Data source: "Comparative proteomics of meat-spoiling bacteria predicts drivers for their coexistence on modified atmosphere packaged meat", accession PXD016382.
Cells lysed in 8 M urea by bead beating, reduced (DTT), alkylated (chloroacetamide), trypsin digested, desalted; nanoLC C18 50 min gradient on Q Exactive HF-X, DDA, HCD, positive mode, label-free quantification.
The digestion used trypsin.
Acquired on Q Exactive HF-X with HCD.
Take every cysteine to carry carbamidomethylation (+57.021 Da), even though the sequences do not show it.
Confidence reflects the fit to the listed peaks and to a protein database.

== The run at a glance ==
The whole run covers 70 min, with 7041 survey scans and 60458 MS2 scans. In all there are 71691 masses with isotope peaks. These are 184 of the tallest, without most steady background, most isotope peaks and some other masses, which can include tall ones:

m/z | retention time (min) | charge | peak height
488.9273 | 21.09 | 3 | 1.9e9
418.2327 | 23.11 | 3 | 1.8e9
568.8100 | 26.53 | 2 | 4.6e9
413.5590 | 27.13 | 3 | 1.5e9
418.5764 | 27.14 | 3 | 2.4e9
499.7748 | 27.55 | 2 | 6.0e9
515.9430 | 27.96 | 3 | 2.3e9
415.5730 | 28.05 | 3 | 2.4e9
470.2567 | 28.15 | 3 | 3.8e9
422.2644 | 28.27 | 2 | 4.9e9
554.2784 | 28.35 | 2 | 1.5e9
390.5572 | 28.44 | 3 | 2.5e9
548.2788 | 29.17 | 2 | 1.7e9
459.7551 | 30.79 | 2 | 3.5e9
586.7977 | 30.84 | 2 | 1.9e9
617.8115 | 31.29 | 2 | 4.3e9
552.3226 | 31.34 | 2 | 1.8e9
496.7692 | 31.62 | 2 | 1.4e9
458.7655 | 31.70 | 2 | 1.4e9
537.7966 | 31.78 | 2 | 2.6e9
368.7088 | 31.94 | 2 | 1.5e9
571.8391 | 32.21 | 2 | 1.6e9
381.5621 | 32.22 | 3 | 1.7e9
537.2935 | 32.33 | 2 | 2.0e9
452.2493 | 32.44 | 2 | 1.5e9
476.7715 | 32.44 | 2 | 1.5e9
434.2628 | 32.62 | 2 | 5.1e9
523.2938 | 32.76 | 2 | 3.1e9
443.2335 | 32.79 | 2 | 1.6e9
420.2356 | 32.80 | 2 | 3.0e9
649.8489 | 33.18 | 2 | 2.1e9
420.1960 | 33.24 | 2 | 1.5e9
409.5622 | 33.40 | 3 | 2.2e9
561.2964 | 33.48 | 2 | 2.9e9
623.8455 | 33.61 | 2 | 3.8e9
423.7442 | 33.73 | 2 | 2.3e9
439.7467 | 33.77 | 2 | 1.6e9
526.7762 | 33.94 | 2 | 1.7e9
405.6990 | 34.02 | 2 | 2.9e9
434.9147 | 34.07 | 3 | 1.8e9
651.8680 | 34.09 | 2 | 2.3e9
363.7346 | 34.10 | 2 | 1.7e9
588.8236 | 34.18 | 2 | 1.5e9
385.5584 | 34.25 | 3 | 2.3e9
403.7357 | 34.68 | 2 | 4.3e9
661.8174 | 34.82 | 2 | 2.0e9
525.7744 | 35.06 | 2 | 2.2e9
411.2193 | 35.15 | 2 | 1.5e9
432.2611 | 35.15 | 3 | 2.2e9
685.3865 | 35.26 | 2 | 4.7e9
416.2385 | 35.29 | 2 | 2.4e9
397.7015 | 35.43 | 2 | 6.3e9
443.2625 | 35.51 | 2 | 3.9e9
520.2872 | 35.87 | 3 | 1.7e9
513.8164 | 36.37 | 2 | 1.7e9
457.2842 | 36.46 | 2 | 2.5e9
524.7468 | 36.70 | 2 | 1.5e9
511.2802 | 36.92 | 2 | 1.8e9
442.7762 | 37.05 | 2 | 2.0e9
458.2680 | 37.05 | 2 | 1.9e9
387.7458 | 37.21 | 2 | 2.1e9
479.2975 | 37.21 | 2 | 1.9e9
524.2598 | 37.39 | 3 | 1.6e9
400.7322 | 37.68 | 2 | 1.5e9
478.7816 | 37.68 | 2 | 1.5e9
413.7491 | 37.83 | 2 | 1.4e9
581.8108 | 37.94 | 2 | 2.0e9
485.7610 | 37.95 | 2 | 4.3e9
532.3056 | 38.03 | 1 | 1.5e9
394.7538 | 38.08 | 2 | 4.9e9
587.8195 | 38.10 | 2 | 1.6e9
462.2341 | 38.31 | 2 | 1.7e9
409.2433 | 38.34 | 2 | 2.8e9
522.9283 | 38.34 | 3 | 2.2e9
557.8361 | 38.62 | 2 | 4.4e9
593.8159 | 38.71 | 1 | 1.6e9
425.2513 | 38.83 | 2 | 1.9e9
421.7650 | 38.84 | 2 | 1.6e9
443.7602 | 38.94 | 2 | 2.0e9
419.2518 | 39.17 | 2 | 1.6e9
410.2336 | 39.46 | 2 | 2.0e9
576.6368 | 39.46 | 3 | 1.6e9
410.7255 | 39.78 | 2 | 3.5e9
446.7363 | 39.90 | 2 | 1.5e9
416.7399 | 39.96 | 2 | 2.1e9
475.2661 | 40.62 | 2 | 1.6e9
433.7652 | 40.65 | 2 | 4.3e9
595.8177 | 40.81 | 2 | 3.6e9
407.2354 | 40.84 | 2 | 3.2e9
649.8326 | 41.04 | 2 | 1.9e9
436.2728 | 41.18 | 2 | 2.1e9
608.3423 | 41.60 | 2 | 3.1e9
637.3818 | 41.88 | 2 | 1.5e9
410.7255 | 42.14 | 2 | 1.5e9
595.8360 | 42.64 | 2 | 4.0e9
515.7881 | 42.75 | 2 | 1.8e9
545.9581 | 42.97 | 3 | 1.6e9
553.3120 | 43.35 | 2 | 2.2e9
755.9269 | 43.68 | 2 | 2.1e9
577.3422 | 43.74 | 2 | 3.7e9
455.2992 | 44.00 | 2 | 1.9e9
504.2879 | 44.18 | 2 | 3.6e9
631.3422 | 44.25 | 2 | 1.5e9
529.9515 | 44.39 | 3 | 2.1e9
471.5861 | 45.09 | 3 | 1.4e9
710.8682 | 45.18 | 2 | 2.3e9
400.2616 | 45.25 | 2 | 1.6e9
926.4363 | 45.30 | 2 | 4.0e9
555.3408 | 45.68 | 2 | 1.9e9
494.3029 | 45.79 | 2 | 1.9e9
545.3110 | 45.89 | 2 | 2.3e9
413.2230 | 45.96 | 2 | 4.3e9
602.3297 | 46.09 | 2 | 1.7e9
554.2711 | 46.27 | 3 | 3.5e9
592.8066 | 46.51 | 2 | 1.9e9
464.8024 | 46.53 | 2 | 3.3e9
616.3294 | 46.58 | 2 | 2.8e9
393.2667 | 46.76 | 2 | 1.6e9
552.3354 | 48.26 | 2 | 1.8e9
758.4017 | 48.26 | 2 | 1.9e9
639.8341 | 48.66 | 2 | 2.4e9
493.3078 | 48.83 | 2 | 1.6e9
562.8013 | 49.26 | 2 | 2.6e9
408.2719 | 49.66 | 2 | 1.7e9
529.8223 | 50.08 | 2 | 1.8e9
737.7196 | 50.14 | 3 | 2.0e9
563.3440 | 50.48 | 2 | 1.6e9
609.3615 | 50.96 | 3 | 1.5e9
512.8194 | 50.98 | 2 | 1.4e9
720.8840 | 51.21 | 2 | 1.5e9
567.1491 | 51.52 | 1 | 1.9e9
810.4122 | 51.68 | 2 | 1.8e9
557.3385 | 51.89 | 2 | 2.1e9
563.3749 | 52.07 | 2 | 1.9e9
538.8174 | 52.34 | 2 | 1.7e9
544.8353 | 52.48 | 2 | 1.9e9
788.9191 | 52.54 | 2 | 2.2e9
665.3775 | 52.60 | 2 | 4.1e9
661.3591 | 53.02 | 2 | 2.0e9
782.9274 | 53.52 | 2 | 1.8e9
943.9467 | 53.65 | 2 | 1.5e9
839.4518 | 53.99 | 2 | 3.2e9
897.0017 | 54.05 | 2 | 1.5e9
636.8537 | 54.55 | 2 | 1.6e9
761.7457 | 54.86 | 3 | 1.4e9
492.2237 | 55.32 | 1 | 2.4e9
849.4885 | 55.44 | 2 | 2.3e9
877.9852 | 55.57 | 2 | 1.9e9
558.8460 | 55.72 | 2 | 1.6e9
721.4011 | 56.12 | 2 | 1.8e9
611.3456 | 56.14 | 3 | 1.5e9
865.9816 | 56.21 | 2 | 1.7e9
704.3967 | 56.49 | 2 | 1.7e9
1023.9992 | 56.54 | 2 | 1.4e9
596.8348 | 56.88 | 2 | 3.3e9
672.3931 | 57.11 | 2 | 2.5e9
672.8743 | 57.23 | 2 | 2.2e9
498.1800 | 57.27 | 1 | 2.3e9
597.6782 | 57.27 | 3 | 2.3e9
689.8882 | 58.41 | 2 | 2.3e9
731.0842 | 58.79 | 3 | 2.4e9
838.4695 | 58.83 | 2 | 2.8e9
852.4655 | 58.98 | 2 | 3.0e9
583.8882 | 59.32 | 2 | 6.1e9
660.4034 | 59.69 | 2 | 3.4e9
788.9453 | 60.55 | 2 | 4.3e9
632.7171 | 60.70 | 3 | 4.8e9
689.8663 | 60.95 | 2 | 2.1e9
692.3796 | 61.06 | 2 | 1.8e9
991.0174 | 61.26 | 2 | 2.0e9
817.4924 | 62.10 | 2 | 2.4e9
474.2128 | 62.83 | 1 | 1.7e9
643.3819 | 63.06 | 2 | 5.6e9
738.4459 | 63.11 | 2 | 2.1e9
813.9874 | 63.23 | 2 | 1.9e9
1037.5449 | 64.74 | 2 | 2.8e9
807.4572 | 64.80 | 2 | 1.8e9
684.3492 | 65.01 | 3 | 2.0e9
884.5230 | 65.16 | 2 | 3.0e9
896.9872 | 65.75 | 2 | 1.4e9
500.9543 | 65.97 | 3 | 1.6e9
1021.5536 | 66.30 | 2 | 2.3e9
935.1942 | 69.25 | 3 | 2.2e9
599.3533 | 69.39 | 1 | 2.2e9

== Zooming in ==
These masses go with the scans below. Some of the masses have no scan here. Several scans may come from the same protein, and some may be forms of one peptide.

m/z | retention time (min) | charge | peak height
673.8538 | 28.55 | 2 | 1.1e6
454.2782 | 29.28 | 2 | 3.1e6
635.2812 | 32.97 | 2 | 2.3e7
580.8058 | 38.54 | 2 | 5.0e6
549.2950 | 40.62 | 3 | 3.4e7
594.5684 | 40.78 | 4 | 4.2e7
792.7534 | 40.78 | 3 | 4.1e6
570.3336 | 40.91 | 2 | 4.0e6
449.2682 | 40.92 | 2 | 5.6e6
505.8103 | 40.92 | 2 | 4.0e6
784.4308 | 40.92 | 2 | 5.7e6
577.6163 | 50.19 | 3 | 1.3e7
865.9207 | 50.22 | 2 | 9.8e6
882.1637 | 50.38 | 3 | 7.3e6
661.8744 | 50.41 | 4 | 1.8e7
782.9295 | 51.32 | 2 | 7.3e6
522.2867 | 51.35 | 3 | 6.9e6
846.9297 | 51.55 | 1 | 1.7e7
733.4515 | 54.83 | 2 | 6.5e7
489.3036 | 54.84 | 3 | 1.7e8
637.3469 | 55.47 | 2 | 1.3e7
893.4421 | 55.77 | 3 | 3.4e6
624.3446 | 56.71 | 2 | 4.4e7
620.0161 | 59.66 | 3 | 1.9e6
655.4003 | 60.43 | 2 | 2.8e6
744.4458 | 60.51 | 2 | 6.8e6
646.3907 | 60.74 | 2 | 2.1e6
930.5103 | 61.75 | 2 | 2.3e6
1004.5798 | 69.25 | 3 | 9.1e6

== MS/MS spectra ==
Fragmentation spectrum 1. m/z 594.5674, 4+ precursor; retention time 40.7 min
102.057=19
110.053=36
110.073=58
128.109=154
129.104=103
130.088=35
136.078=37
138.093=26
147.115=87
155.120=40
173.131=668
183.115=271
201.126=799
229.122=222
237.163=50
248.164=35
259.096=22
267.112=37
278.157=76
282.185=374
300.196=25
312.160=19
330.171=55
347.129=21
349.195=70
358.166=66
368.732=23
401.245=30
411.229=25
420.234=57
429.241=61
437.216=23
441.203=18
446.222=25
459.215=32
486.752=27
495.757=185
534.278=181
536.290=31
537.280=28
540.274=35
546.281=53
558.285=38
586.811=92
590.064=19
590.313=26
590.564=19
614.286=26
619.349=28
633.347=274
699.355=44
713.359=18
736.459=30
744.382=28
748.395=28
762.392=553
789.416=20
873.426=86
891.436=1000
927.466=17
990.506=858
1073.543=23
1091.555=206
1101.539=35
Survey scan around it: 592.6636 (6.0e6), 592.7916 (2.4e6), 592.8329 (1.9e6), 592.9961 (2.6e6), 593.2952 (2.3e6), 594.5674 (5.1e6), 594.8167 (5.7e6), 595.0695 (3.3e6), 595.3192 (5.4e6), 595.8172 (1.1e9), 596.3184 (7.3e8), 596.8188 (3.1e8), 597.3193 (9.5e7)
Peak annotations: 147.115 y1, 248.164 y2, 619.349 y6, 748.395 y7, 789.416 y14^2, 267.112 b2, 536.290 b5, 699.355 b6, 927.466 b8, 129.104 y1-H2O, 130.088 y1-NH3, 590.064 precursor-H2O^4, 590.313 precursor-NH3^4, 102.057 E immonium, 110.073 H immonium, 136.078 Y immonium, 590.564 precursor-NH3^4+i
Best candidate: HEIVGYVEKEVTDKEGNTVTK (prob. 90%)

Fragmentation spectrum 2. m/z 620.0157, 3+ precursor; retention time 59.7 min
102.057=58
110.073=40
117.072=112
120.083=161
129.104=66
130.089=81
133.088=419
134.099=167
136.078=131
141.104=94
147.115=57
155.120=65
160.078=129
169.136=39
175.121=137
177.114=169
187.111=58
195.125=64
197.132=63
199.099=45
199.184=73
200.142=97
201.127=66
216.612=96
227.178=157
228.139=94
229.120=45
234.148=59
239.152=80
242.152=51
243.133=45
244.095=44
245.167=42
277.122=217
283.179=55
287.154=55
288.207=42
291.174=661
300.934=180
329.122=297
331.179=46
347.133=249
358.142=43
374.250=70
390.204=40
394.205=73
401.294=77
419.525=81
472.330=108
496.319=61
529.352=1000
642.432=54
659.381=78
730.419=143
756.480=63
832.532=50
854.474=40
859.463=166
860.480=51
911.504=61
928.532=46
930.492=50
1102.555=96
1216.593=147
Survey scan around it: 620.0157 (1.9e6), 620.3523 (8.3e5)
Peak annotations: 175.121 y1, 288.207 y2, 401.294 y3, 472.330 y4, 529.352 y5, 642.432 y6, 756.480 y7, 928.532 y9, 155.120 b1, 496.319 b4, 659.381 b5, 730.419 b6, 859.463 b7, 1102.555 b10, 1216.593 b11, 854.474 y8-NH3, 911.504 y9-NH3, 242.152 int(IGA), 244.095 int(AGD), 358.142 int(AGDN), 102.057 E immonium, 136.078 Y immonium
Best candidate: [+26.0157]-KLLDYAEAGDNIGALLR (prob. 55%)

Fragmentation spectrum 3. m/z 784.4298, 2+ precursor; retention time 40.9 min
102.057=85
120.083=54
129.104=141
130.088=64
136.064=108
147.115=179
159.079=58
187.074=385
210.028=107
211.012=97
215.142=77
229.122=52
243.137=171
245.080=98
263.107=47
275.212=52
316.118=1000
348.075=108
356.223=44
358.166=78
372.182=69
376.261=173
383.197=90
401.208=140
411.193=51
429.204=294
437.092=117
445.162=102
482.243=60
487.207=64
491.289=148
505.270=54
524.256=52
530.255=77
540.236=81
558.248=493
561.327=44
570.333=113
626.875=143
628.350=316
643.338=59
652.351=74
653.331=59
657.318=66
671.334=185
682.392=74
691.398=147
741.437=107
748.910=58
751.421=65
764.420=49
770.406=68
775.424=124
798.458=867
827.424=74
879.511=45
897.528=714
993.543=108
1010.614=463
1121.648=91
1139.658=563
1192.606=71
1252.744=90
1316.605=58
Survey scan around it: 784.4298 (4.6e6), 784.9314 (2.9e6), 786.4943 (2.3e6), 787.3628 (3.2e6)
Peak annotations: 147.115 y1, 275.212 y2, 376.261 y3, 491.289 y4, 628.350 y5, 741.437 y6, 798.458 y7, 897.528 y8, 1010.614 y9, 1139.658 y10, 570.333 y10^2, 1252.744 y11, 626.875 y11^2, 691.398 y12^2, 748.910 y13^2, 187.074 b2, 316.118 b3, 429.204 b4, 558.248 b5, 671.334 b6, 770.406 b7, 827.424 b8, 1192.606 b11, 129.104 y1-H2O, 130.088 y1-NH3, 879.511 y8-H2O, 1121.648 y10-H2O, 561.327 y10-H2O^2, 682.392 y12-H2O^2, 411.193 b4-H2O, 540.236 b5-H2O, 159.079 a2, 401.208 a4, 530.255 a5, 643.338 a6, 775.424 precursor-H2O^2, 215.142 int(EI-CO), 243.137 int(EI), 245.080 int(DE), 356.223 int(IEI), 358.166 int(DEI), 372.182 int(EIE), 482.243 int(HDTK), 487.207 int(DEIE), 102.057 E immonium
Best candidate: ADEIEIVGIHDTKK (prob. 99%)

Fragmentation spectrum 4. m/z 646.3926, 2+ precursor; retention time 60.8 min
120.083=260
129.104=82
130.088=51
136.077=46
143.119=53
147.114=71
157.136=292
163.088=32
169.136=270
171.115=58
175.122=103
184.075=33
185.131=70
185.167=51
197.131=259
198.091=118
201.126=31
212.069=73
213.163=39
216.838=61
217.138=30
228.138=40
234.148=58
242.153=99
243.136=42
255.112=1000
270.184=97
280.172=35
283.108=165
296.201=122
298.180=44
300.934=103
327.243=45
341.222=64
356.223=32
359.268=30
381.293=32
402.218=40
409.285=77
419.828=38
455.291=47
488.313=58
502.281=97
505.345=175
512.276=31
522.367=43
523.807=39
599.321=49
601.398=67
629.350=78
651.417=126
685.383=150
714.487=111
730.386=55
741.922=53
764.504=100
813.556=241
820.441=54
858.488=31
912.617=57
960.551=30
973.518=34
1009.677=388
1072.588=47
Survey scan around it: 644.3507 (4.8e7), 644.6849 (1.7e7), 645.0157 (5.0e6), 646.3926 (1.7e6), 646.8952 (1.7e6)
Peak annotations: 147.114 y1, 359.268 y3, 488.313 y4, 601.398 y5, 714.487 y6, 813.556 y7, 912.617 y8, 1009.677 y9, 505.345 y9^2, 212.069 b3, 283.108 b4, 129.104 y1-H2O, 130.088 y1-NH3, 184.075 a3, 255.112 a4, 296.201 int(PVV), 356.223 int(IIE), 409.285 int(PVVI), 455.291 int(VIIE), 522.367 int(PVVII), 651.417 int(PVVIIE)
Best candidate: GD[-18.0106]GAPVVIIELVK (prob. 85%)

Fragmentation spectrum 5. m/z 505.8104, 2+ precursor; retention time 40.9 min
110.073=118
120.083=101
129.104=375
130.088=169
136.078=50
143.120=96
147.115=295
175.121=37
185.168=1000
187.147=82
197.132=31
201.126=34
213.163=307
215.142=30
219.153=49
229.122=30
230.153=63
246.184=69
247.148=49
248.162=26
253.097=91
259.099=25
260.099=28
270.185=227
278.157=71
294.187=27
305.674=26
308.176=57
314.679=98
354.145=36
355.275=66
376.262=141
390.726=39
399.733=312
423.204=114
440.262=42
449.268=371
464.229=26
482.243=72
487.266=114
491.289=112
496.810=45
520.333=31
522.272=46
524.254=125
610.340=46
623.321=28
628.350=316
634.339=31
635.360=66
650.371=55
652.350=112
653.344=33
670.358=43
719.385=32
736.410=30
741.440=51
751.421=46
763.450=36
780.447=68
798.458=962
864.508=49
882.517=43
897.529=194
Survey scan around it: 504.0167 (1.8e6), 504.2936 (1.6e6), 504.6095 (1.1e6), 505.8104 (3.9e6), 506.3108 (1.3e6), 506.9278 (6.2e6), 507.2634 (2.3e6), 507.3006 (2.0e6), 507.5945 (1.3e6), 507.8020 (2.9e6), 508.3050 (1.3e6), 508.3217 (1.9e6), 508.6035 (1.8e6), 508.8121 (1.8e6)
Relative to scan 3, the neutral mass is about 557.24 Da lighter. The two peak together, so the shorter may have broken off the longer in the ion source. Shared peaks include that scan's y1, y3, y4, y5, y6, y7 and y8. Moved by the same mass: scan 3's b7 to 213.163 (b2 here), b8 to 270.185 (b3 here), b11 to 635.360 (b6 here).
Peak annotations: 147.115 y1, 376.262 y3, 491.289 y4, 628.350 y5, 314.679 y5^2, 741.440 y6, 798.458 y7, 399.733 y7^2, 897.529 y8, 449.268 y8^2, 213.163 b2, 270.185 b3, 520.333 b5, 635.360 b6, 736.410 b7, 864.508 b8, 129.104 y1-H2O, 130.088 y1-NH3, 610.340 y5-H2O, 305.674 y5-H2O^2, 780.447 y7-H2O, 390.726 y7-H2O^2, 440.262 y8-H2O^2, 185.168 a2, 496.810 precursor-H2O^2, 230.153 int(TK), 253.097 int(HD), 308.176 int(GIH), 354.145 int(HDT), 423.204 int(GIHD), 482.243 int(HDTK), 110.073 H immonium
Best candidate: IVGIHDTKK (prob. 99%)

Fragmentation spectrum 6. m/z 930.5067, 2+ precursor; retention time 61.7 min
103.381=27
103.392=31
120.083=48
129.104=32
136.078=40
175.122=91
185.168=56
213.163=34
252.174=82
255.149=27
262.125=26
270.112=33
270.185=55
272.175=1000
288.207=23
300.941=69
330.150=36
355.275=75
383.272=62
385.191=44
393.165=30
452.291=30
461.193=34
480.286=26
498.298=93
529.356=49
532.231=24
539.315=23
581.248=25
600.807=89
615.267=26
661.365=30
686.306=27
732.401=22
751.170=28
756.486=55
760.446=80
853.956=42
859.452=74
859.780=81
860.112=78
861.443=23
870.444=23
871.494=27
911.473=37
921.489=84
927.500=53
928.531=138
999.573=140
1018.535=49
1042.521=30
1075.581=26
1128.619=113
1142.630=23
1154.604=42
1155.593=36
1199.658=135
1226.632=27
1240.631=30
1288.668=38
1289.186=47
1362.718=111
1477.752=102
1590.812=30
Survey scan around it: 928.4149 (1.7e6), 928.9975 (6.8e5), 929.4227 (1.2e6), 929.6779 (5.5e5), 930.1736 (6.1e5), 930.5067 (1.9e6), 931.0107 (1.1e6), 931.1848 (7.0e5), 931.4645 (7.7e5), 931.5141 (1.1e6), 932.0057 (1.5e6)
Peak annotations: 175.122 y1, 288.207 y2, 529.356 y5, 756.486 y7, 928.531 y9, 999.573 y10, 1128.619 y11, 1199.658 y12, 1362.718 y13, 1477.752 y14, 1590.812 y15, 270.185 b2, 383.272 b3, 498.298 b4, 661.365 b5, 732.401 b6, 861.443 b7, 252.174 b2-H2O, 480.286 b4-H2O, 129.104 a1, 355.275 a3, 136.078 Y immonium
Best candidate: K[+27.9949]LLDYAEAGDNIGALLR (prob. 70%) / [+27.9949]-KLLDYAEAGDNIGALLR (prob. 10%)
Localization is not certain.

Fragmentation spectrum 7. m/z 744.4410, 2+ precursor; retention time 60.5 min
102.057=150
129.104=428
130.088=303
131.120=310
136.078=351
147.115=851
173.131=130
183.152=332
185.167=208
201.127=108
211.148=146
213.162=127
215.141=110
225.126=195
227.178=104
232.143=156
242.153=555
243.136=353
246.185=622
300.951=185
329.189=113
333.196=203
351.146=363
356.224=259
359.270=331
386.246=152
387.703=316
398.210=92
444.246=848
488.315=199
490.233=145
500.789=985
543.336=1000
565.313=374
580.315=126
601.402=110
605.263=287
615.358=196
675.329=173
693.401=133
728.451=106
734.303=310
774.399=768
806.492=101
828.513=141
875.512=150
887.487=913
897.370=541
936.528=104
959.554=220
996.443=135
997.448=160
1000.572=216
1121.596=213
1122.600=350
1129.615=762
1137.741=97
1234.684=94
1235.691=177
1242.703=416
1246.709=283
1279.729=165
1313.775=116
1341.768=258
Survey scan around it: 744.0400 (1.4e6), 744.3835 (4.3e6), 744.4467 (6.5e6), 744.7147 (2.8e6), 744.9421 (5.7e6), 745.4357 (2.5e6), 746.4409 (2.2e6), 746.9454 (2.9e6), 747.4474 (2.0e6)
Compared with scan 4, this peptide measures about 196.10 Da heavier. The peaks in common include that scan's y1, y3, y4 and y5.
Peak annotations: 147.115 y1, 246.185 y2, 359.270 y3, 488.315 y4, 601.402 y5, 1137.741 y11, 351.146 b3, 675.329 b7, 774.399 b8, 387.703 b8^2, 887.487 b9, 444.246 b9^2, 1000.572 b10, 500.789 b10^2, 1129.615 b11, 565.313 b11^2, 1242.703 b12, 1341.768 b13, 129.104 y1-H2O, 130.088 y1-NH3, 1313.775 y13-H2O, 185.167 int(VI-CO), 213.162 int(VI), 215.141 int(IE-CO), 225.126 int(IE-H2O), 227.178 int(II), 243.136 int(IE), 356.224 int(IIE), 102.057 E immonium
Best candidate: RGDGAPVVIIELVK with a sodium ion in place of a proton (+21.982 Da); the site is not settled (prob. 90%)

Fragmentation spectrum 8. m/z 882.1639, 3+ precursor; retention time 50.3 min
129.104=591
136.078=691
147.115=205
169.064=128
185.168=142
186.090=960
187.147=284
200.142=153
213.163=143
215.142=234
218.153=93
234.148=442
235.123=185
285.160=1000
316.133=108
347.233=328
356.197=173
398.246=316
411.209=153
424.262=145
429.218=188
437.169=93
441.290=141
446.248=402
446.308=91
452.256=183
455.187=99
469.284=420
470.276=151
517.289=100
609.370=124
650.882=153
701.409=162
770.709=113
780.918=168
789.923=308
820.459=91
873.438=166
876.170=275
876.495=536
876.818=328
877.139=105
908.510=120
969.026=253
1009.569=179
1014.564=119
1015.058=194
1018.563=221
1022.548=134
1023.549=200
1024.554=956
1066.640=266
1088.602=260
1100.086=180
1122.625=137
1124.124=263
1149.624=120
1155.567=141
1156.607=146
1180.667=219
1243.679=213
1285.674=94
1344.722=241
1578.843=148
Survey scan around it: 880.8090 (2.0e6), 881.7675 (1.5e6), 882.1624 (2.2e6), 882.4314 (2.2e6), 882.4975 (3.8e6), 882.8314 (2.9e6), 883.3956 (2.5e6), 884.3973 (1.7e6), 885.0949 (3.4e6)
Peak annotations: 147.115 y1, 234.148 y2, 347.233 y3, 446.308 y4, 609.370 y5, 1009.569 y9, 1243.679 y11, 1344.722 y12, 1578.843 y14, 789.923 y14^2, 1024.554 y19^2, 1088.602 y20^2, 1124.124 y21^2, 1180.667 y22^2, 186.090 b2, 285.160 b3, 398.246 b4, 469.284 b5, 1066.640 b11, 650.882 b13^2, 701.409 b14^2, 969.026 b19^2, 1018.563 b20^2, 1100.086 b21^2, 1149.624 b22^2, 129.104 y1-H2O, 215.142 y4-NH3^2, 820.459 y7-NH3, 446.248 y8-NH3^2, 780.918 y14-H2O^2, 169.064 b2-NH3, 452.256 b5-NH3, 441.290 a5, 876.495 precursor-NH3^3, 185.168 int(VL-CO), 200.142 int(AK), 213.163 int(VL), 235.123 int(PH), 136.078 Y immonium
Best candidate: GQVLAKPGTITPHTSFTAEVYVLSK (prob. 99%)

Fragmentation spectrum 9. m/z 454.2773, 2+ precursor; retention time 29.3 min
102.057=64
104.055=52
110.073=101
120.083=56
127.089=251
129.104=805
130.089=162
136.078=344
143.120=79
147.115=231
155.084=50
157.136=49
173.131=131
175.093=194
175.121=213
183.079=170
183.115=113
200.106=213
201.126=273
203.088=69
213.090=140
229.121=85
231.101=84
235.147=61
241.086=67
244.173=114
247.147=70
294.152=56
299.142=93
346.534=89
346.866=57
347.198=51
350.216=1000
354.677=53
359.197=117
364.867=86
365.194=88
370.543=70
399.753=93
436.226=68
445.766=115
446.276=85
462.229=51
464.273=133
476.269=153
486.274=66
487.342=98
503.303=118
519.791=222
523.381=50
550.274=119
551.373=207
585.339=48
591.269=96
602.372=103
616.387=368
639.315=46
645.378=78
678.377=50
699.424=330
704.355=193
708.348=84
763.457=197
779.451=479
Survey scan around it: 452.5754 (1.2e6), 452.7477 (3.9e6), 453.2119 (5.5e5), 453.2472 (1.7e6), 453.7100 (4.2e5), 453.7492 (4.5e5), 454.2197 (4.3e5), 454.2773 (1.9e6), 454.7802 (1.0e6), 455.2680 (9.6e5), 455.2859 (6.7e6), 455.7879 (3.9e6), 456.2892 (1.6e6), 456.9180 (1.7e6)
Peak annotations: 175.121 y1, 503.303 y4, 616.387 y5, 779.451 y6, 486.274 y4-NH3, 445.766 precursor-NH3^2, 136.078 Y immonium
Best candidate: KYINTLR (prob. 99%)

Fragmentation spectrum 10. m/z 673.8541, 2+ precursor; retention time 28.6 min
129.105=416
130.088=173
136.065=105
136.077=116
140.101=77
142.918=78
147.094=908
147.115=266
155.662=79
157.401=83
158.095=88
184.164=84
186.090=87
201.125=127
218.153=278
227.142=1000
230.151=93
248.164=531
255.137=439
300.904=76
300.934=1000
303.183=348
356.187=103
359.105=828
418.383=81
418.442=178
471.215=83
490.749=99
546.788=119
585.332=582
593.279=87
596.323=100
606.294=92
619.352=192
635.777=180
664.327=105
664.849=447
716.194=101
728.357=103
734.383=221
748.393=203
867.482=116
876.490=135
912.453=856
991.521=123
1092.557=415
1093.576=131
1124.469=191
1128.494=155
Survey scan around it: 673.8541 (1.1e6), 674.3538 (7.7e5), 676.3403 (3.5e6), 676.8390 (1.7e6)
Against scan 1, the neutral mass is about 1028.55 Da lighter. Shared peaks include scan 1's y1, y2, y6 and y7.
Peak annotations: 147.115 y1, 248.164 y2, 619.352 y6, 748.393 y7, 876.490 y8, 991.521 y9, 546.788 y10^2, 596.323 y11^2, 255.137 b2, 356.187 b3, 471.215 b4, 728.357 b6, 129.105 y1-H2O, 130.088 y1-NH3, 230.151 y2-H2O, 227.142 a2, 664.849 precursor-H2O^2
Best candidate: [+26.0157]-EVTDKEGNTVTK (prob. 90%)

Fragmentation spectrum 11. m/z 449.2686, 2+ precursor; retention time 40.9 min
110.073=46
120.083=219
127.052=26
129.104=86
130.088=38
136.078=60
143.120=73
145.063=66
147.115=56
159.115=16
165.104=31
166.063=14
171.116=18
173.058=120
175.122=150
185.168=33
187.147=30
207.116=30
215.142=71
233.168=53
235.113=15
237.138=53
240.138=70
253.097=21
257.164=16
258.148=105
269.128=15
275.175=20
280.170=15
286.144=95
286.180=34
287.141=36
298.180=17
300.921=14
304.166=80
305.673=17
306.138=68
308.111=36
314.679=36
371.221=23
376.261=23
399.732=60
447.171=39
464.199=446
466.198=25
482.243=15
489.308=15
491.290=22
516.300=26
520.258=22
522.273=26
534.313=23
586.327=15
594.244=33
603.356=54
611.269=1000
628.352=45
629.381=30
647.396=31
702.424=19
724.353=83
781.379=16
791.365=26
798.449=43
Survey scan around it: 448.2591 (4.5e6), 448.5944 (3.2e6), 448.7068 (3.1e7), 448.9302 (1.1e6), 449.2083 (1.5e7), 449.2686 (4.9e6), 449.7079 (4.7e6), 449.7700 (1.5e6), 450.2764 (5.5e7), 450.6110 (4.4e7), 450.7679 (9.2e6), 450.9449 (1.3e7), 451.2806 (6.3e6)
Relative to scan 5, the neutral mass is about 113.08 Da lighter. The two peak together, so the shorter may have broken off the longer in the ion source. The peaks in common include scan 5's y1, y3, y4, y5, y5^2 and y7^2. Shifted by that mass: scan 5's b6 to 522.273 (b5 here).
Peak annotations: 147.115 y1, 376.261 y3, 491.290 y4, 628.352 y5, 314.679 y5^2, 371.221 y6^2, 399.732 y7^2, 522.273 b5, 130.088 y1-NH3, 305.673 y5-H2O^2, 129.104 a2, 110.073 H immonium
Best candidate: VGIHDTKK (prob. 90%)

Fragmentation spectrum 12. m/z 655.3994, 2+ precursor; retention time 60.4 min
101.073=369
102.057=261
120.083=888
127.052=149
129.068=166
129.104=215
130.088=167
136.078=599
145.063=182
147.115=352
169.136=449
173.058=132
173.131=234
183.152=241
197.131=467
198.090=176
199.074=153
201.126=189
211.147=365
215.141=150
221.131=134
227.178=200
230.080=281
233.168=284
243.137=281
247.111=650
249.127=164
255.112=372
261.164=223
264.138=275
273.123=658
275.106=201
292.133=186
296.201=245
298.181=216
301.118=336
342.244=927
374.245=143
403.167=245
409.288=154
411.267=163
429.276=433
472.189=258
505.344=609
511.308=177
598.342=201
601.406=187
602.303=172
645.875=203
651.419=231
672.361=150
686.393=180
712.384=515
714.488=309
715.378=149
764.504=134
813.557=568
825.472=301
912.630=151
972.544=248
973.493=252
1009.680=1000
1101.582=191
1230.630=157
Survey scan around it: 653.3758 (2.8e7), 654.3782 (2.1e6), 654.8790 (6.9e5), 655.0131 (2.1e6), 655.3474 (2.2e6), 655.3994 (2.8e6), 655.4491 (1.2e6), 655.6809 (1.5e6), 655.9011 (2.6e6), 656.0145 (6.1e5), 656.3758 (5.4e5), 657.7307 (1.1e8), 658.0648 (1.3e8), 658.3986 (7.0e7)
Compared with scan 4, the neutral mass is about 18.01 Da heavier. The peaks in common include scan 4's y1, y5, y6, y7, y8, y9 and y9^2. Shifted by that mass: scan 4's b3 to 230.080, b4 to 301.118.
Peak annotations: 147.115 y1, 601.406 y5, 714.488 y6, 813.557 y7, 912.630 y8, 1009.680 y9, 505.344 y9^2, 173.058 b2, 230.080 b3, 301.118 b4, 129.104 y1-H2O, 130.088 y1-NH3, 342.244 y3-NH3, 145.063 a2, 273.123 a4, 296.201 int(PVV), 409.288 int(PVVI), 651.419 int(PVVIIE), 102.057 E immonium
Best candidate: GDGAPVVIIELVK (prob. 99%)

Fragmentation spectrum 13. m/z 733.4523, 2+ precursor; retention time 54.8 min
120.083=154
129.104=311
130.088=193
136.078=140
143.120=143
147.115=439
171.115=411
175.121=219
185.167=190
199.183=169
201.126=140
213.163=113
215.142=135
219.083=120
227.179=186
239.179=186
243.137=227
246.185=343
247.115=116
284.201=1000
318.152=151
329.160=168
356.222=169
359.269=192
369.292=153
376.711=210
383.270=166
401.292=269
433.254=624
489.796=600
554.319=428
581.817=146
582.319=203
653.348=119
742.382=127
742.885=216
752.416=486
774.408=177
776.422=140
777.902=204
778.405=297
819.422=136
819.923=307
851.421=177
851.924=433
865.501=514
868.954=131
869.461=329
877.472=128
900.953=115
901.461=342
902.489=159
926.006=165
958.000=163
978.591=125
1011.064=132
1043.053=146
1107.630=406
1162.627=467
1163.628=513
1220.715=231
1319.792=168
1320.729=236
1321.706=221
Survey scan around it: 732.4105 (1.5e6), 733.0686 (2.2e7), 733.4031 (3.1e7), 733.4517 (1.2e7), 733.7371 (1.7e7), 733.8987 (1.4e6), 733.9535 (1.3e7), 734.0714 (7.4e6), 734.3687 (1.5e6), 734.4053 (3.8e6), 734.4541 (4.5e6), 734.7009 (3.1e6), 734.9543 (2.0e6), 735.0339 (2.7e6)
Compared with scan 7, this peptide measures about 21.98 Da lighter. Shared peaks include that scan's y1, y2 and y3. Moved by the same mass, divided by the ion's charge: that scan's b3 to 329.160, b7 to 653.348, b8 to 752.416, b8^2 to 376.711, b9 to 865.501.
Peak annotations: 147.115 y1, 246.185 y2, 359.269 y3, 329.160 b3, 653.348 b7, 752.416 b8, 376.711 b8^2, 865.501 b9, 433.254 b9^2, 978.591 b10, 489.796 b10^2, 1107.630 b11, 554.319 b11^2, 1220.715 b12, 1319.792 b13, 129.104 y1-H2O, 130.088 y1-NH3, 356.222 int(IIE)
Best candidate: RGDGAPVVIIELVK (prob. 99%)

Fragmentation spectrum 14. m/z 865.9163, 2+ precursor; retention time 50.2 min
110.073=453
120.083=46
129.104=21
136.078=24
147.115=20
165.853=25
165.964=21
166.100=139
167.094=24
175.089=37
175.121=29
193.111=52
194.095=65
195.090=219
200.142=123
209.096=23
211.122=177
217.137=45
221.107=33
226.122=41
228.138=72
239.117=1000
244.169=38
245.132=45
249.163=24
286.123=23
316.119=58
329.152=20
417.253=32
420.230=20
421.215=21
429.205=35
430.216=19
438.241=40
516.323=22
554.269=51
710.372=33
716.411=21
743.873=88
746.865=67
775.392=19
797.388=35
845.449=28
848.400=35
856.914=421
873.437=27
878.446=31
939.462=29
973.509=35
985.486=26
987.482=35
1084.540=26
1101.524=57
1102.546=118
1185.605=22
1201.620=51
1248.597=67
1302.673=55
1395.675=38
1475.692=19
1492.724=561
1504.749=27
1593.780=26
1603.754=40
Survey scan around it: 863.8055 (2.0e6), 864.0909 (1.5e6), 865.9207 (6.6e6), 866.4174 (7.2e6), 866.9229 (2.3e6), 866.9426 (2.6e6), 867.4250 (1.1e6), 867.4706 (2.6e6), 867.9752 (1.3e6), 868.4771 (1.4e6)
Peak annotations: 329.152 y2, 554.269 y4, 710.372 y5, 873.437 y6, 987.482 y7, 1101.524 y8, 1248.597 y9, 1395.675 y10, 1492.724 y11, 746.865 y11^2, 1593.780 y12, 797.388 y12^2, 239.117 b2, 1475.692 y11-NH3, 221.107 b2-H2O, 211.122 a2, 856.914 precursor-H2O^2, 217.137 int(PF-CO), 226.122 int(PQ), 245.132 int(PF), 110.073 H immonium, 120.083 F immonium, 136.078 Y immonium
Best candidate: HTPFFNNYRPQFY (prob. 99%)

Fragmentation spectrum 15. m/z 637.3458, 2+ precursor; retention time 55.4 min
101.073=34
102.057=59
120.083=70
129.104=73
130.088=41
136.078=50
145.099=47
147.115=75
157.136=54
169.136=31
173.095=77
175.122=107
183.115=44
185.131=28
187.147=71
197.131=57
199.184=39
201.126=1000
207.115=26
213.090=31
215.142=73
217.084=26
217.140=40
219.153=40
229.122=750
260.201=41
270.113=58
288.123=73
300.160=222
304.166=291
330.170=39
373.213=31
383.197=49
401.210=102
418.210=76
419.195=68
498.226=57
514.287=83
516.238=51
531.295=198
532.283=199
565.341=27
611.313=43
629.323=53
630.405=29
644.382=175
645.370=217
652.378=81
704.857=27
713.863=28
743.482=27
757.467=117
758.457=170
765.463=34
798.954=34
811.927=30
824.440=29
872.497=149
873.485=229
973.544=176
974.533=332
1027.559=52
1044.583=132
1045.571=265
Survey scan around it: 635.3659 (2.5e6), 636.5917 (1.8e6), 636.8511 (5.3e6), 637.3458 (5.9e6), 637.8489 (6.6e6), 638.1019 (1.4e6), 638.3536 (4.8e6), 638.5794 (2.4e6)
Peak annotations: 175.122 y1, 304.166 y2, 419.195 y3, 532.283 y4, 645.370 y5, 758.457 y6, 873.485 y7, 974.533 y8, 1045.571 y9, 229.122 b2, 300.160 b3, 401.210 b4, 516.238 b5, 629.323 b6, 1027.559 y9-H2O, 514.287 y9-H2O^2, 383.197 b4-H2O, 498.226 b5-H2O, 611.313 b6-H2O, 201.126 a2, 373.213 a4, 145.099 int(AT-CO), 157.136 int(LA-CO), 173.095 int(AT), 185.131 int(LA), 217.084 int(TD), 270.113 int(ATD-H2O), 288.123 int(ATD), 330.170 int(TDL), 102.057 E immonium
Best candidate: DLATDLIIN[+0.9840]ER (prob. 95%)

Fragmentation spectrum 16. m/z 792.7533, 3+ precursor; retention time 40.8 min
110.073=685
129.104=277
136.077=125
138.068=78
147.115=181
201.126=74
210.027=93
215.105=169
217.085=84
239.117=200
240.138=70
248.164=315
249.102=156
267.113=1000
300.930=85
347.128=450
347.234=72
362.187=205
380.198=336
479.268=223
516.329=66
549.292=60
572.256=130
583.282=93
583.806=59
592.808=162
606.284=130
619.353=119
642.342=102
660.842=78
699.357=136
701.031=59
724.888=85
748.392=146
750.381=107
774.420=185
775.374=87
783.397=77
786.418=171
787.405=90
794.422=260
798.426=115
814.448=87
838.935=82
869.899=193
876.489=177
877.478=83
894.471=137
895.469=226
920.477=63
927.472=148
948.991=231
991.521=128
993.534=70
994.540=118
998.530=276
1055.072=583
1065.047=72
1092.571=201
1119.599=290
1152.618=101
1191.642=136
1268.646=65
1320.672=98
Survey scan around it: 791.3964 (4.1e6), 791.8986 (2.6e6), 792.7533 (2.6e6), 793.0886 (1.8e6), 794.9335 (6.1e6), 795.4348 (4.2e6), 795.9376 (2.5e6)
Peak annotations: 147.115 y1, 248.164 y2, 347.234 y3, 619.353 y6, 748.392 y7, 876.489 y8, 991.521 y9, 1092.571 y10, 1191.642 y11, 1320.672 y12, 660.842 y12^2, 724.888 y13^2, 920.477 y16^2, 948.991 y17^2, 998.530 y18^2, 1055.072 y19^2, 1119.599 y20^2, 267.113 b2, 380.198 b3, 479.268 b4, 240.138 b4^2, 699.357 b6, 798.426 b7, 927.472 b8, 592.808 b10^2, 642.342 b11^2, 750.381 b13^2, 129.104 y1-H2O, 249.102 b2-H2O, 362.187 b3-H2O, 583.806 b10-H2O^2, 239.117 a2, 786.418 precursor-H2O^3, 201.126 int(VT), 217.085 int(TD), 110.073 H immonium, 136.077 Y immonium
Best candidate: HEIVGYVEKEVTDKEGNTVTK as its M+1 isotope (prob. 99%)

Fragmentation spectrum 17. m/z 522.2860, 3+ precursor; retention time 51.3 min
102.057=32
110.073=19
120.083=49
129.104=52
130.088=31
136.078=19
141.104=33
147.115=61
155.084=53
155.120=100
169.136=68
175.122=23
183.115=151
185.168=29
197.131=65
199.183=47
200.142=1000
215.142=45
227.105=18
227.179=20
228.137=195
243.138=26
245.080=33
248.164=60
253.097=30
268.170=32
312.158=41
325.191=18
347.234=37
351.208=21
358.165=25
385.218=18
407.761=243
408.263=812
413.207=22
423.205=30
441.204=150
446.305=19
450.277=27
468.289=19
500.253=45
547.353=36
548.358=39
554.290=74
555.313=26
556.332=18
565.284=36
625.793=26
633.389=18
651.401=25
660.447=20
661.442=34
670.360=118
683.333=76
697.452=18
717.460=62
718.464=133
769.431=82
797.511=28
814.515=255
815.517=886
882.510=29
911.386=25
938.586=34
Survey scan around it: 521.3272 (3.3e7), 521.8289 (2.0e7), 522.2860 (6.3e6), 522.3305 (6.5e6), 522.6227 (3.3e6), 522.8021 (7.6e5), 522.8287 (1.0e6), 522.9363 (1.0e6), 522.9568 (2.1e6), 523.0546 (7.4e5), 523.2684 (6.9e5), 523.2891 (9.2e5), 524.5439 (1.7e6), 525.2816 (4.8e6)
Peak annotations: 147.115 y1, 248.164 y2, 500.253 y4, 670.360 y6, 769.431 y7, 385.218 y7^2, 882.510 y8, 197.131 b2, 312.158 b3, 441.204 b4, 554.290 b5, 683.333 b6, 129.104 y1-H2O, 130.088 y1-NH3, 169.136 a2, 413.207 a4, 102.057 E immonium, 110.073 H immonium
Best candidate: [+26.0157]-VADEIEIVGIHDTK (prob. 90%)

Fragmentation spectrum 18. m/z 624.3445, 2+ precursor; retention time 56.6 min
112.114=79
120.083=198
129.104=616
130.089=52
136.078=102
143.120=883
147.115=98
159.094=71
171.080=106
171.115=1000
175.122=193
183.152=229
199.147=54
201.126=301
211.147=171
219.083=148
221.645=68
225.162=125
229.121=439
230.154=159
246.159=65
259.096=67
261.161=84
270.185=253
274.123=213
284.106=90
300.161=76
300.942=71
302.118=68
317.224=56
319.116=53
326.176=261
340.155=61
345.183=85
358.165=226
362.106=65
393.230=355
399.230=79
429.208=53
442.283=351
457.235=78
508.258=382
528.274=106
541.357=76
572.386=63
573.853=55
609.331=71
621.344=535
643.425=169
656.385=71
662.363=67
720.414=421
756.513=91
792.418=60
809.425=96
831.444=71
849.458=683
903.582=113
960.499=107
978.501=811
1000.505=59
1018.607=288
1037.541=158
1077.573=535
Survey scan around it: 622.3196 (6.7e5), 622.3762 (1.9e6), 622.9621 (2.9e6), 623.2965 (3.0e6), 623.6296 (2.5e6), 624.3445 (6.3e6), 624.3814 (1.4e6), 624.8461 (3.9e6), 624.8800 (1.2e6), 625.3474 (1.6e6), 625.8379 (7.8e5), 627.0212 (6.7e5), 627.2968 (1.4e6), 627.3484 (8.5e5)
Peak annotations: 175.122 y1, 246.159 y2, 393.230 y3, 508.258 y4, 621.344 y5, 720.414 y6, 849.458 y7, 978.501 y8, 1077.573 y9, 171.115 b2, 270.185 b3, 399.230 b4, 528.274 b5, 831.444 y7-H2O, 960.499 y8-H2O, 609.331 b6-H2O, 143.120 a2, 199.147 int(VV), 201.126 int(VE-CO), 229.121 int(VE), 259.096 int(EE), 340.155 int(VEE-H2O), 358.165 int(VEE), 457.235 int(VVEE), 120.083 F immonium
Best candidate: AVVEEVLDFAR (prob. 99%)
Probably mixed in: TKDFIAALAGLK, 2+, precursor 624.38. Ions: 147.115 y1, 230.154 b2, 317.224 y3, 345.183 b3, 572.386 y6, 643.425 y7, 756.513 y8, 903.582 y9, 1018.607 y10

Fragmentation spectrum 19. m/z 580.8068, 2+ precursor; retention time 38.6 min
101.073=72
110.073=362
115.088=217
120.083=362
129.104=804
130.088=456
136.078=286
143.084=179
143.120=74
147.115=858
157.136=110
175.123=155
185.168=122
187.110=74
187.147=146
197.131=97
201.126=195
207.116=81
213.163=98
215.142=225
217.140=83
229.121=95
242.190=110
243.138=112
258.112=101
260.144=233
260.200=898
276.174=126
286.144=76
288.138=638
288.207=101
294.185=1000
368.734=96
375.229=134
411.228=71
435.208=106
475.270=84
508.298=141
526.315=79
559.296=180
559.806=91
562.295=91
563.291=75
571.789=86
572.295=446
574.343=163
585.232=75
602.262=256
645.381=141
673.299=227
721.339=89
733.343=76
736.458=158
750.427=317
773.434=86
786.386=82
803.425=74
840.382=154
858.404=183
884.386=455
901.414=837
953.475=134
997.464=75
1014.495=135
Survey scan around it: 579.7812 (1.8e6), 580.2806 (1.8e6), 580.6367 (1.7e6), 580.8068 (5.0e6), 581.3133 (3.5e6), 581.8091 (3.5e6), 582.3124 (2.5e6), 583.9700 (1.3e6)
Peak annotations: 147.115 y1, 260.200 y2, 375.229 y3, 201.126 b2, 673.299 b6, 786.386 b7, 901.414 b8, 1014.495 b9, 129.104 y1-H2O, 130.088 y1-NH3, 242.190 y2-H2O, 572.295 precursor-NH3^2, 110.073 H immonium, 136.078 Y immonium
Best candidate: TVGYDHIDLK (prob. 90%)

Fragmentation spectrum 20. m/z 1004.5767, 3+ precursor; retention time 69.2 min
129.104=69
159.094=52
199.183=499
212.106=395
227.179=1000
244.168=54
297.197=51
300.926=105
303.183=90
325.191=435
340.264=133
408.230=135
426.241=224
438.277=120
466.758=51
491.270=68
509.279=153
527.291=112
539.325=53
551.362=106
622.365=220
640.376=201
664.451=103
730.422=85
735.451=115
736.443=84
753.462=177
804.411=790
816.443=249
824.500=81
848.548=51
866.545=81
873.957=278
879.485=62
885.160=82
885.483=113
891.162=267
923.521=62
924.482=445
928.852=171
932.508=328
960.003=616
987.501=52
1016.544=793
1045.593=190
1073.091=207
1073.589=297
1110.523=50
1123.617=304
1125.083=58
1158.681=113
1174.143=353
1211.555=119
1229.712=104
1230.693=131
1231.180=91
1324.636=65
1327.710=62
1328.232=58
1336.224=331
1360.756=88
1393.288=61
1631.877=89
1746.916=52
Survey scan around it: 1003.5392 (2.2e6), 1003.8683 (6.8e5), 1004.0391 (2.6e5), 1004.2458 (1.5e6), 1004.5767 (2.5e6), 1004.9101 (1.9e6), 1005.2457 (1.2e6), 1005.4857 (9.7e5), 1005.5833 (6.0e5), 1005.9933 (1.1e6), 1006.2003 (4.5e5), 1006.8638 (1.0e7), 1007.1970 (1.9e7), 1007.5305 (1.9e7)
Peak annotations: 303.183 y3, 804.411 y7, 932.508 y8, 466.758 y8^2, 1045.593 y9, 1158.681 y10, 1229.712 y11, 1360.756 y12, 730.422 y13^2, 1631.877 y15, 816.443 y15^2, 1746.916 y16, 873.957 y16^2, 924.482 y17^2, 960.003 y18^2, 1016.544 y19^2, 1073.091 y20^2, 1123.617 y21^2, 1174.143 y22^2, 1336.224 y25^2, 928.852 y26^3, 227.179 b2, 340.264 b3, 551.362 b5, 664.451 b6, 866.545 b8, 1327.710 y25-NH3^2, 199.183 a2, 212.106 int(PN), 325.191 int(LPN), 426.241 int(PNLT), 438.277 int(ILPN), 527.291 int(PNLTT), 640.376 int(PNLTTI), 1073.589 y20^2+i
Best candidate: LILPNLTTILATN[+0.9840]GDVMALIKPQFEAGR as its M+1 isotope (prob. 90%)

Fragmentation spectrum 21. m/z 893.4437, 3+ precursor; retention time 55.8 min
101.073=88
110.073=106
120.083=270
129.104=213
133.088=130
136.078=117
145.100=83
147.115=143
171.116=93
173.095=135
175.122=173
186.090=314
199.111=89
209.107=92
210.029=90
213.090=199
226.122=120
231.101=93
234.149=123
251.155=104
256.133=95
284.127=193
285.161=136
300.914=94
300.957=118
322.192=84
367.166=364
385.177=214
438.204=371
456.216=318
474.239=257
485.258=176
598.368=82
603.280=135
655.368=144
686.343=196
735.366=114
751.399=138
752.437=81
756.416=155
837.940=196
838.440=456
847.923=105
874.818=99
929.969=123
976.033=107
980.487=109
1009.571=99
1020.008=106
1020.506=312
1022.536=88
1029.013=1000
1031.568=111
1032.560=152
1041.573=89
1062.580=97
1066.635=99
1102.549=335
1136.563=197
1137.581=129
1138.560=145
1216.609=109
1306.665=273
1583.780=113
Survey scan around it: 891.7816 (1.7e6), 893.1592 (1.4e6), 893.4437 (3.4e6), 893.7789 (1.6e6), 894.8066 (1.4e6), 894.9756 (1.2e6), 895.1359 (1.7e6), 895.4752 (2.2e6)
Peak annotations: 175.122 y1, 322.192 y2, 485.258 y3, 655.368 y5, 756.416 y6, 1136.563 y9, 1306.665 y11, 1583.780 y13, 929.969 y15^2, 980.487 y16^2, 1029.013 y17^2, 1102.549 y18^2, 231.101 b2, 1020.008 y17-H2O^2, 1020.506 y17-NH3^2, 213.090 b2-H2O, 284.127 b3-H2O, 385.177 b4-H2O, 456.216 b5-H2O, 145.100 int(TA-CO), 171.116 int(GI), 173.095 int(TA), 199.111 int(PT), 285.161 int(GIN), 474.239 int(PTFQ), 101.073 Q immonium, 110.073 H immonium, 120.083 F immonium, 136.078 Y immonium
Best candidate: ETATAFPTFQNYGINEHTGIYFR as its M+1 isotope (prob. 99%)

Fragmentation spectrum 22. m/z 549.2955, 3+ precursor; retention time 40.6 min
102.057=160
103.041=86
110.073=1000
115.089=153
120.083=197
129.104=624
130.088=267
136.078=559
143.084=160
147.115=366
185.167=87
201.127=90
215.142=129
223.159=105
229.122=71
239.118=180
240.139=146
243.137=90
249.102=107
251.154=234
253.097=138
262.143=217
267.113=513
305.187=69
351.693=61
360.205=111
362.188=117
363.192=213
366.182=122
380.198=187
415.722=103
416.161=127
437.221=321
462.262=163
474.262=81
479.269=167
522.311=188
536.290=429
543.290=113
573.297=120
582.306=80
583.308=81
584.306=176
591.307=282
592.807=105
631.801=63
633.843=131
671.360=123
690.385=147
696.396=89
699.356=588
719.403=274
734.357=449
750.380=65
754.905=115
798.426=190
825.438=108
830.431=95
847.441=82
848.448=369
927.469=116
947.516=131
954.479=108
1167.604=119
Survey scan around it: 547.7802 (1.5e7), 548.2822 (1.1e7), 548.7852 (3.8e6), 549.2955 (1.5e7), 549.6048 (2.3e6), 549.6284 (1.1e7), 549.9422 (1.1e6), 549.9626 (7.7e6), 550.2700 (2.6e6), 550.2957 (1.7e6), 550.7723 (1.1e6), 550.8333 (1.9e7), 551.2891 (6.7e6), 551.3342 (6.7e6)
Relative to scan 1, this peptide measures about 729.38 Da lighter. Shared peaks include that scan's b2, b5, b6, b8 and y1.
Peak annotations: 147.115 y1, 262.143 y2, 363.192 y3, 462.262 y4, 591.307 y5, 719.403 y6, 360.205 y6^2, 848.448 y7, 947.516 y8, 474.262 y8^2, 1167.604 y10, 584.306 y10^2, 633.843 y11^2, 690.385 y12^2, 754.905 y13^2, 267.113 b2, 380.198 b3, 479.269 b4, 240.139 b4^2, 536.290 b5, 699.356 b6, 798.426 b7, 927.469 b8, 592.807 b10^2, 750.380 b13^2, 129.104 y1-H2O, 130.088 y1-NH3, 573.297 y5-H2O, 351.693 y6-NH3^2, 830.431 y7-H2O, 415.722 y7-H2O^2, 249.102 b2-H2O, 362.188 b3-H2O, 239.118 a2, 671.360 a6, 543.290 precursor-H2O^3, 201.127 int(VT), 215.142 int(EI-CO), 229.122 int(VE), 243.137 int(EI), 102.057 E immonium, 110.073 H immonium, 136.078 Y immonium
Best candidate: HEIVGYVEKEVTDK (prob. 99%)

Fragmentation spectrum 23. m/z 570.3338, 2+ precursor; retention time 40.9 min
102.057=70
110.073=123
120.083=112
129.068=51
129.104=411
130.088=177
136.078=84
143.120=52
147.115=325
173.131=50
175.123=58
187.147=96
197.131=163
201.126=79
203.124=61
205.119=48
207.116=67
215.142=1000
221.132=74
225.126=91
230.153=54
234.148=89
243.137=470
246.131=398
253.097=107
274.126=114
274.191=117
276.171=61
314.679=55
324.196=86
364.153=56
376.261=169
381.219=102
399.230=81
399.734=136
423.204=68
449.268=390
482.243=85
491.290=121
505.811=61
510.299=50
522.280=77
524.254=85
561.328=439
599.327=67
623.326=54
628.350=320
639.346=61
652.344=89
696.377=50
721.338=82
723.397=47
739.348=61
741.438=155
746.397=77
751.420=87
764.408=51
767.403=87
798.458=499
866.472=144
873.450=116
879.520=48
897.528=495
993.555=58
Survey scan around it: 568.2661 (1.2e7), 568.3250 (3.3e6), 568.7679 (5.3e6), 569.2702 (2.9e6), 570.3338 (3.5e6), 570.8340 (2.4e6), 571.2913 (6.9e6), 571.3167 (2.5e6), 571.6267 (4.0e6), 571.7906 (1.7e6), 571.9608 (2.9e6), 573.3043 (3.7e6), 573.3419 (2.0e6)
Against scan 5, the neutral mass is about 129.05 Da heavier. The two peak together, so the shorter may have broken off the longer in the ion source. Recurring here: that scan's y4, y5, y5^2, y6, y7, y7^2, y8 and y8^2. Moved by the same mass: scan 5's b3 to 399.230 (b4 here), b6 to 764.408 (b7 here), b8 to 993.555 (b9 here).
Peak annotations: 147.115 y1, 376.261 y3, 491.290 y4, 628.350 y5, 314.679 y5^2, 741.438 y6, 798.458 y7, 399.734 y7^2, 897.528 y8, 449.268 y8^2, 505.811 y9^2, 243.137 b2, 399.230 b4, 764.408 b7, 993.555 b9, 129.104 y1-H2O, 130.088 y1-NH3, 879.520 y8-H2O, 225.126 b2-H2O, 324.196 b3-H2O, 381.219 b4-H2O, 746.397 b7-H2O, 102.057 a1, 215.142 a2, 561.328 precursor-H2O^2, 230.153 int(TK), 253.097 int(HD), 423.204 int(GIHD), 482.243 int(HDTK), 110.073 H immonium
Best candidate: EIVGIHDTKK (prob. 99%)

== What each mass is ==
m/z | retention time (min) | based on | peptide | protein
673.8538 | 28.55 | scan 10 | [+26.0157]-EVTDKEGNTVTK | rplQ
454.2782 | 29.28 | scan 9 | KYINTLR | Peptidase S51 dipeptidase E (A0A1D2L3E9)
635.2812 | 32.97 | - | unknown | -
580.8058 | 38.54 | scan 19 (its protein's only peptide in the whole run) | TVGYDHIDLK | Lactate dehydrogenase (A0AB35G126) (rests on one peptide)
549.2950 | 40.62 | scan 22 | HEIVGYVEKEVTDK | rplQ
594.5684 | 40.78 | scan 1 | HEIVGYVEKEVTDKEGNTVTK | rplQ
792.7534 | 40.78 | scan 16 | HEIVGYVEKEVTDKEGNTVTK as its M+1 isotope | rplQ
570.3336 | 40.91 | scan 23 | EIVGIHDTKK | tuf
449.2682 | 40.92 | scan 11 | VGIHDTKK | tuf
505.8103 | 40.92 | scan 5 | IVGIHDTKK | tuf
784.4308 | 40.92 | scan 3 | ADEIEIVGIHDTKK | tuf
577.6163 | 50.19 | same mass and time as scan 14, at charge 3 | HTPFFNNYRPQFY | tuf
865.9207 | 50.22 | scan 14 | HTPFFNNYRPQFY | tuf
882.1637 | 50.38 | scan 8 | GQVLAKPGTITPHTSFTAEVYVLSK | tuf
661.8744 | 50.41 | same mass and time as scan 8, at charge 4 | GQVLAKPGTITPHTSFTAEVYVLSK | tuf
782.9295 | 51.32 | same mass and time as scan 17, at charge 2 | [+26.0157]-VADEIEIVGIHDTK | tuf
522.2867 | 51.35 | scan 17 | [+26.0157]-VADEIEIVGIHDTK | tuf
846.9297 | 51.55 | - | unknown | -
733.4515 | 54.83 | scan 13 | RGDGAPVVIIELVK | rplQ
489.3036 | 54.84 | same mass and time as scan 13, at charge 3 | RGDGAPVVIIELVK | rplQ
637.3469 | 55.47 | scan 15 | DLATDLIIN[+0.9840]ER | rplQ
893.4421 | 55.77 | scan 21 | ETATAFPTFQNYGINEHTGIYFR as its M+1 isotope | Peptidase S51 dipeptidase E (A0A1D2L3E9)
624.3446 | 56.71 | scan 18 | AVVEEVLDFAR | yqxC
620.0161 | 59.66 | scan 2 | [+26.0157]-KLLDYAEAGDNIGALLR (uncertain) | tuf, if the peptide is right
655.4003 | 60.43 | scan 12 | GDGAPVVIIELVK | rplQ
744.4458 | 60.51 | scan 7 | RGDGAPVVIIELVK + a sodium ion in place of a proton (+21.982 Da) (site open) | rplQ
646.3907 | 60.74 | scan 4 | GD[-18.0106]GAPVVIIELVK | rplQ
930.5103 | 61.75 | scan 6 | K[+27.9949]LLDYAEAGDNIGALLR (uncertain) | tuf, if the peptide is right
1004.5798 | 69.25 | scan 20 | LILPNLTTILATN[+0.9840]GDVMALIKPQFEAGR as its M+1 isotope | yqxC

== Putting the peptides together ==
- Scans 1, 4, 7, 10, 12, 13, 15, 16 and 22: 6 peptides of Large ribosomal subunit protein bL17 (rplQ, A0A1D2LJE7). These scans cover residues 19-29, 68-88 and 123-136 of its 136 residues.
- Scans 3, 5, 8, 11, 14, 17 and 23: 7 peptides of Elongation factor Tu (tuf, A0A1D2KGU1). These scans cover residues 239-253, 290-314 and 320-332 of its 394 residues. Scans 2 and 6 may belong here too.
- Scans 9 and 21: 2 peptides of Peptidase S51 dipeptidase E (BTBSAS_140004, A0A1D2L3E9). These scans cover residues 51-57 and 175-197 of its 243 residues.
- Scans 18 and 20: 2 peptides of Putative 2'-O-ribose RNA methyltransferase (yqxC, A0A1D2JWQ7). These scans cover residues 162-189 and 206-216 of its 274 residues.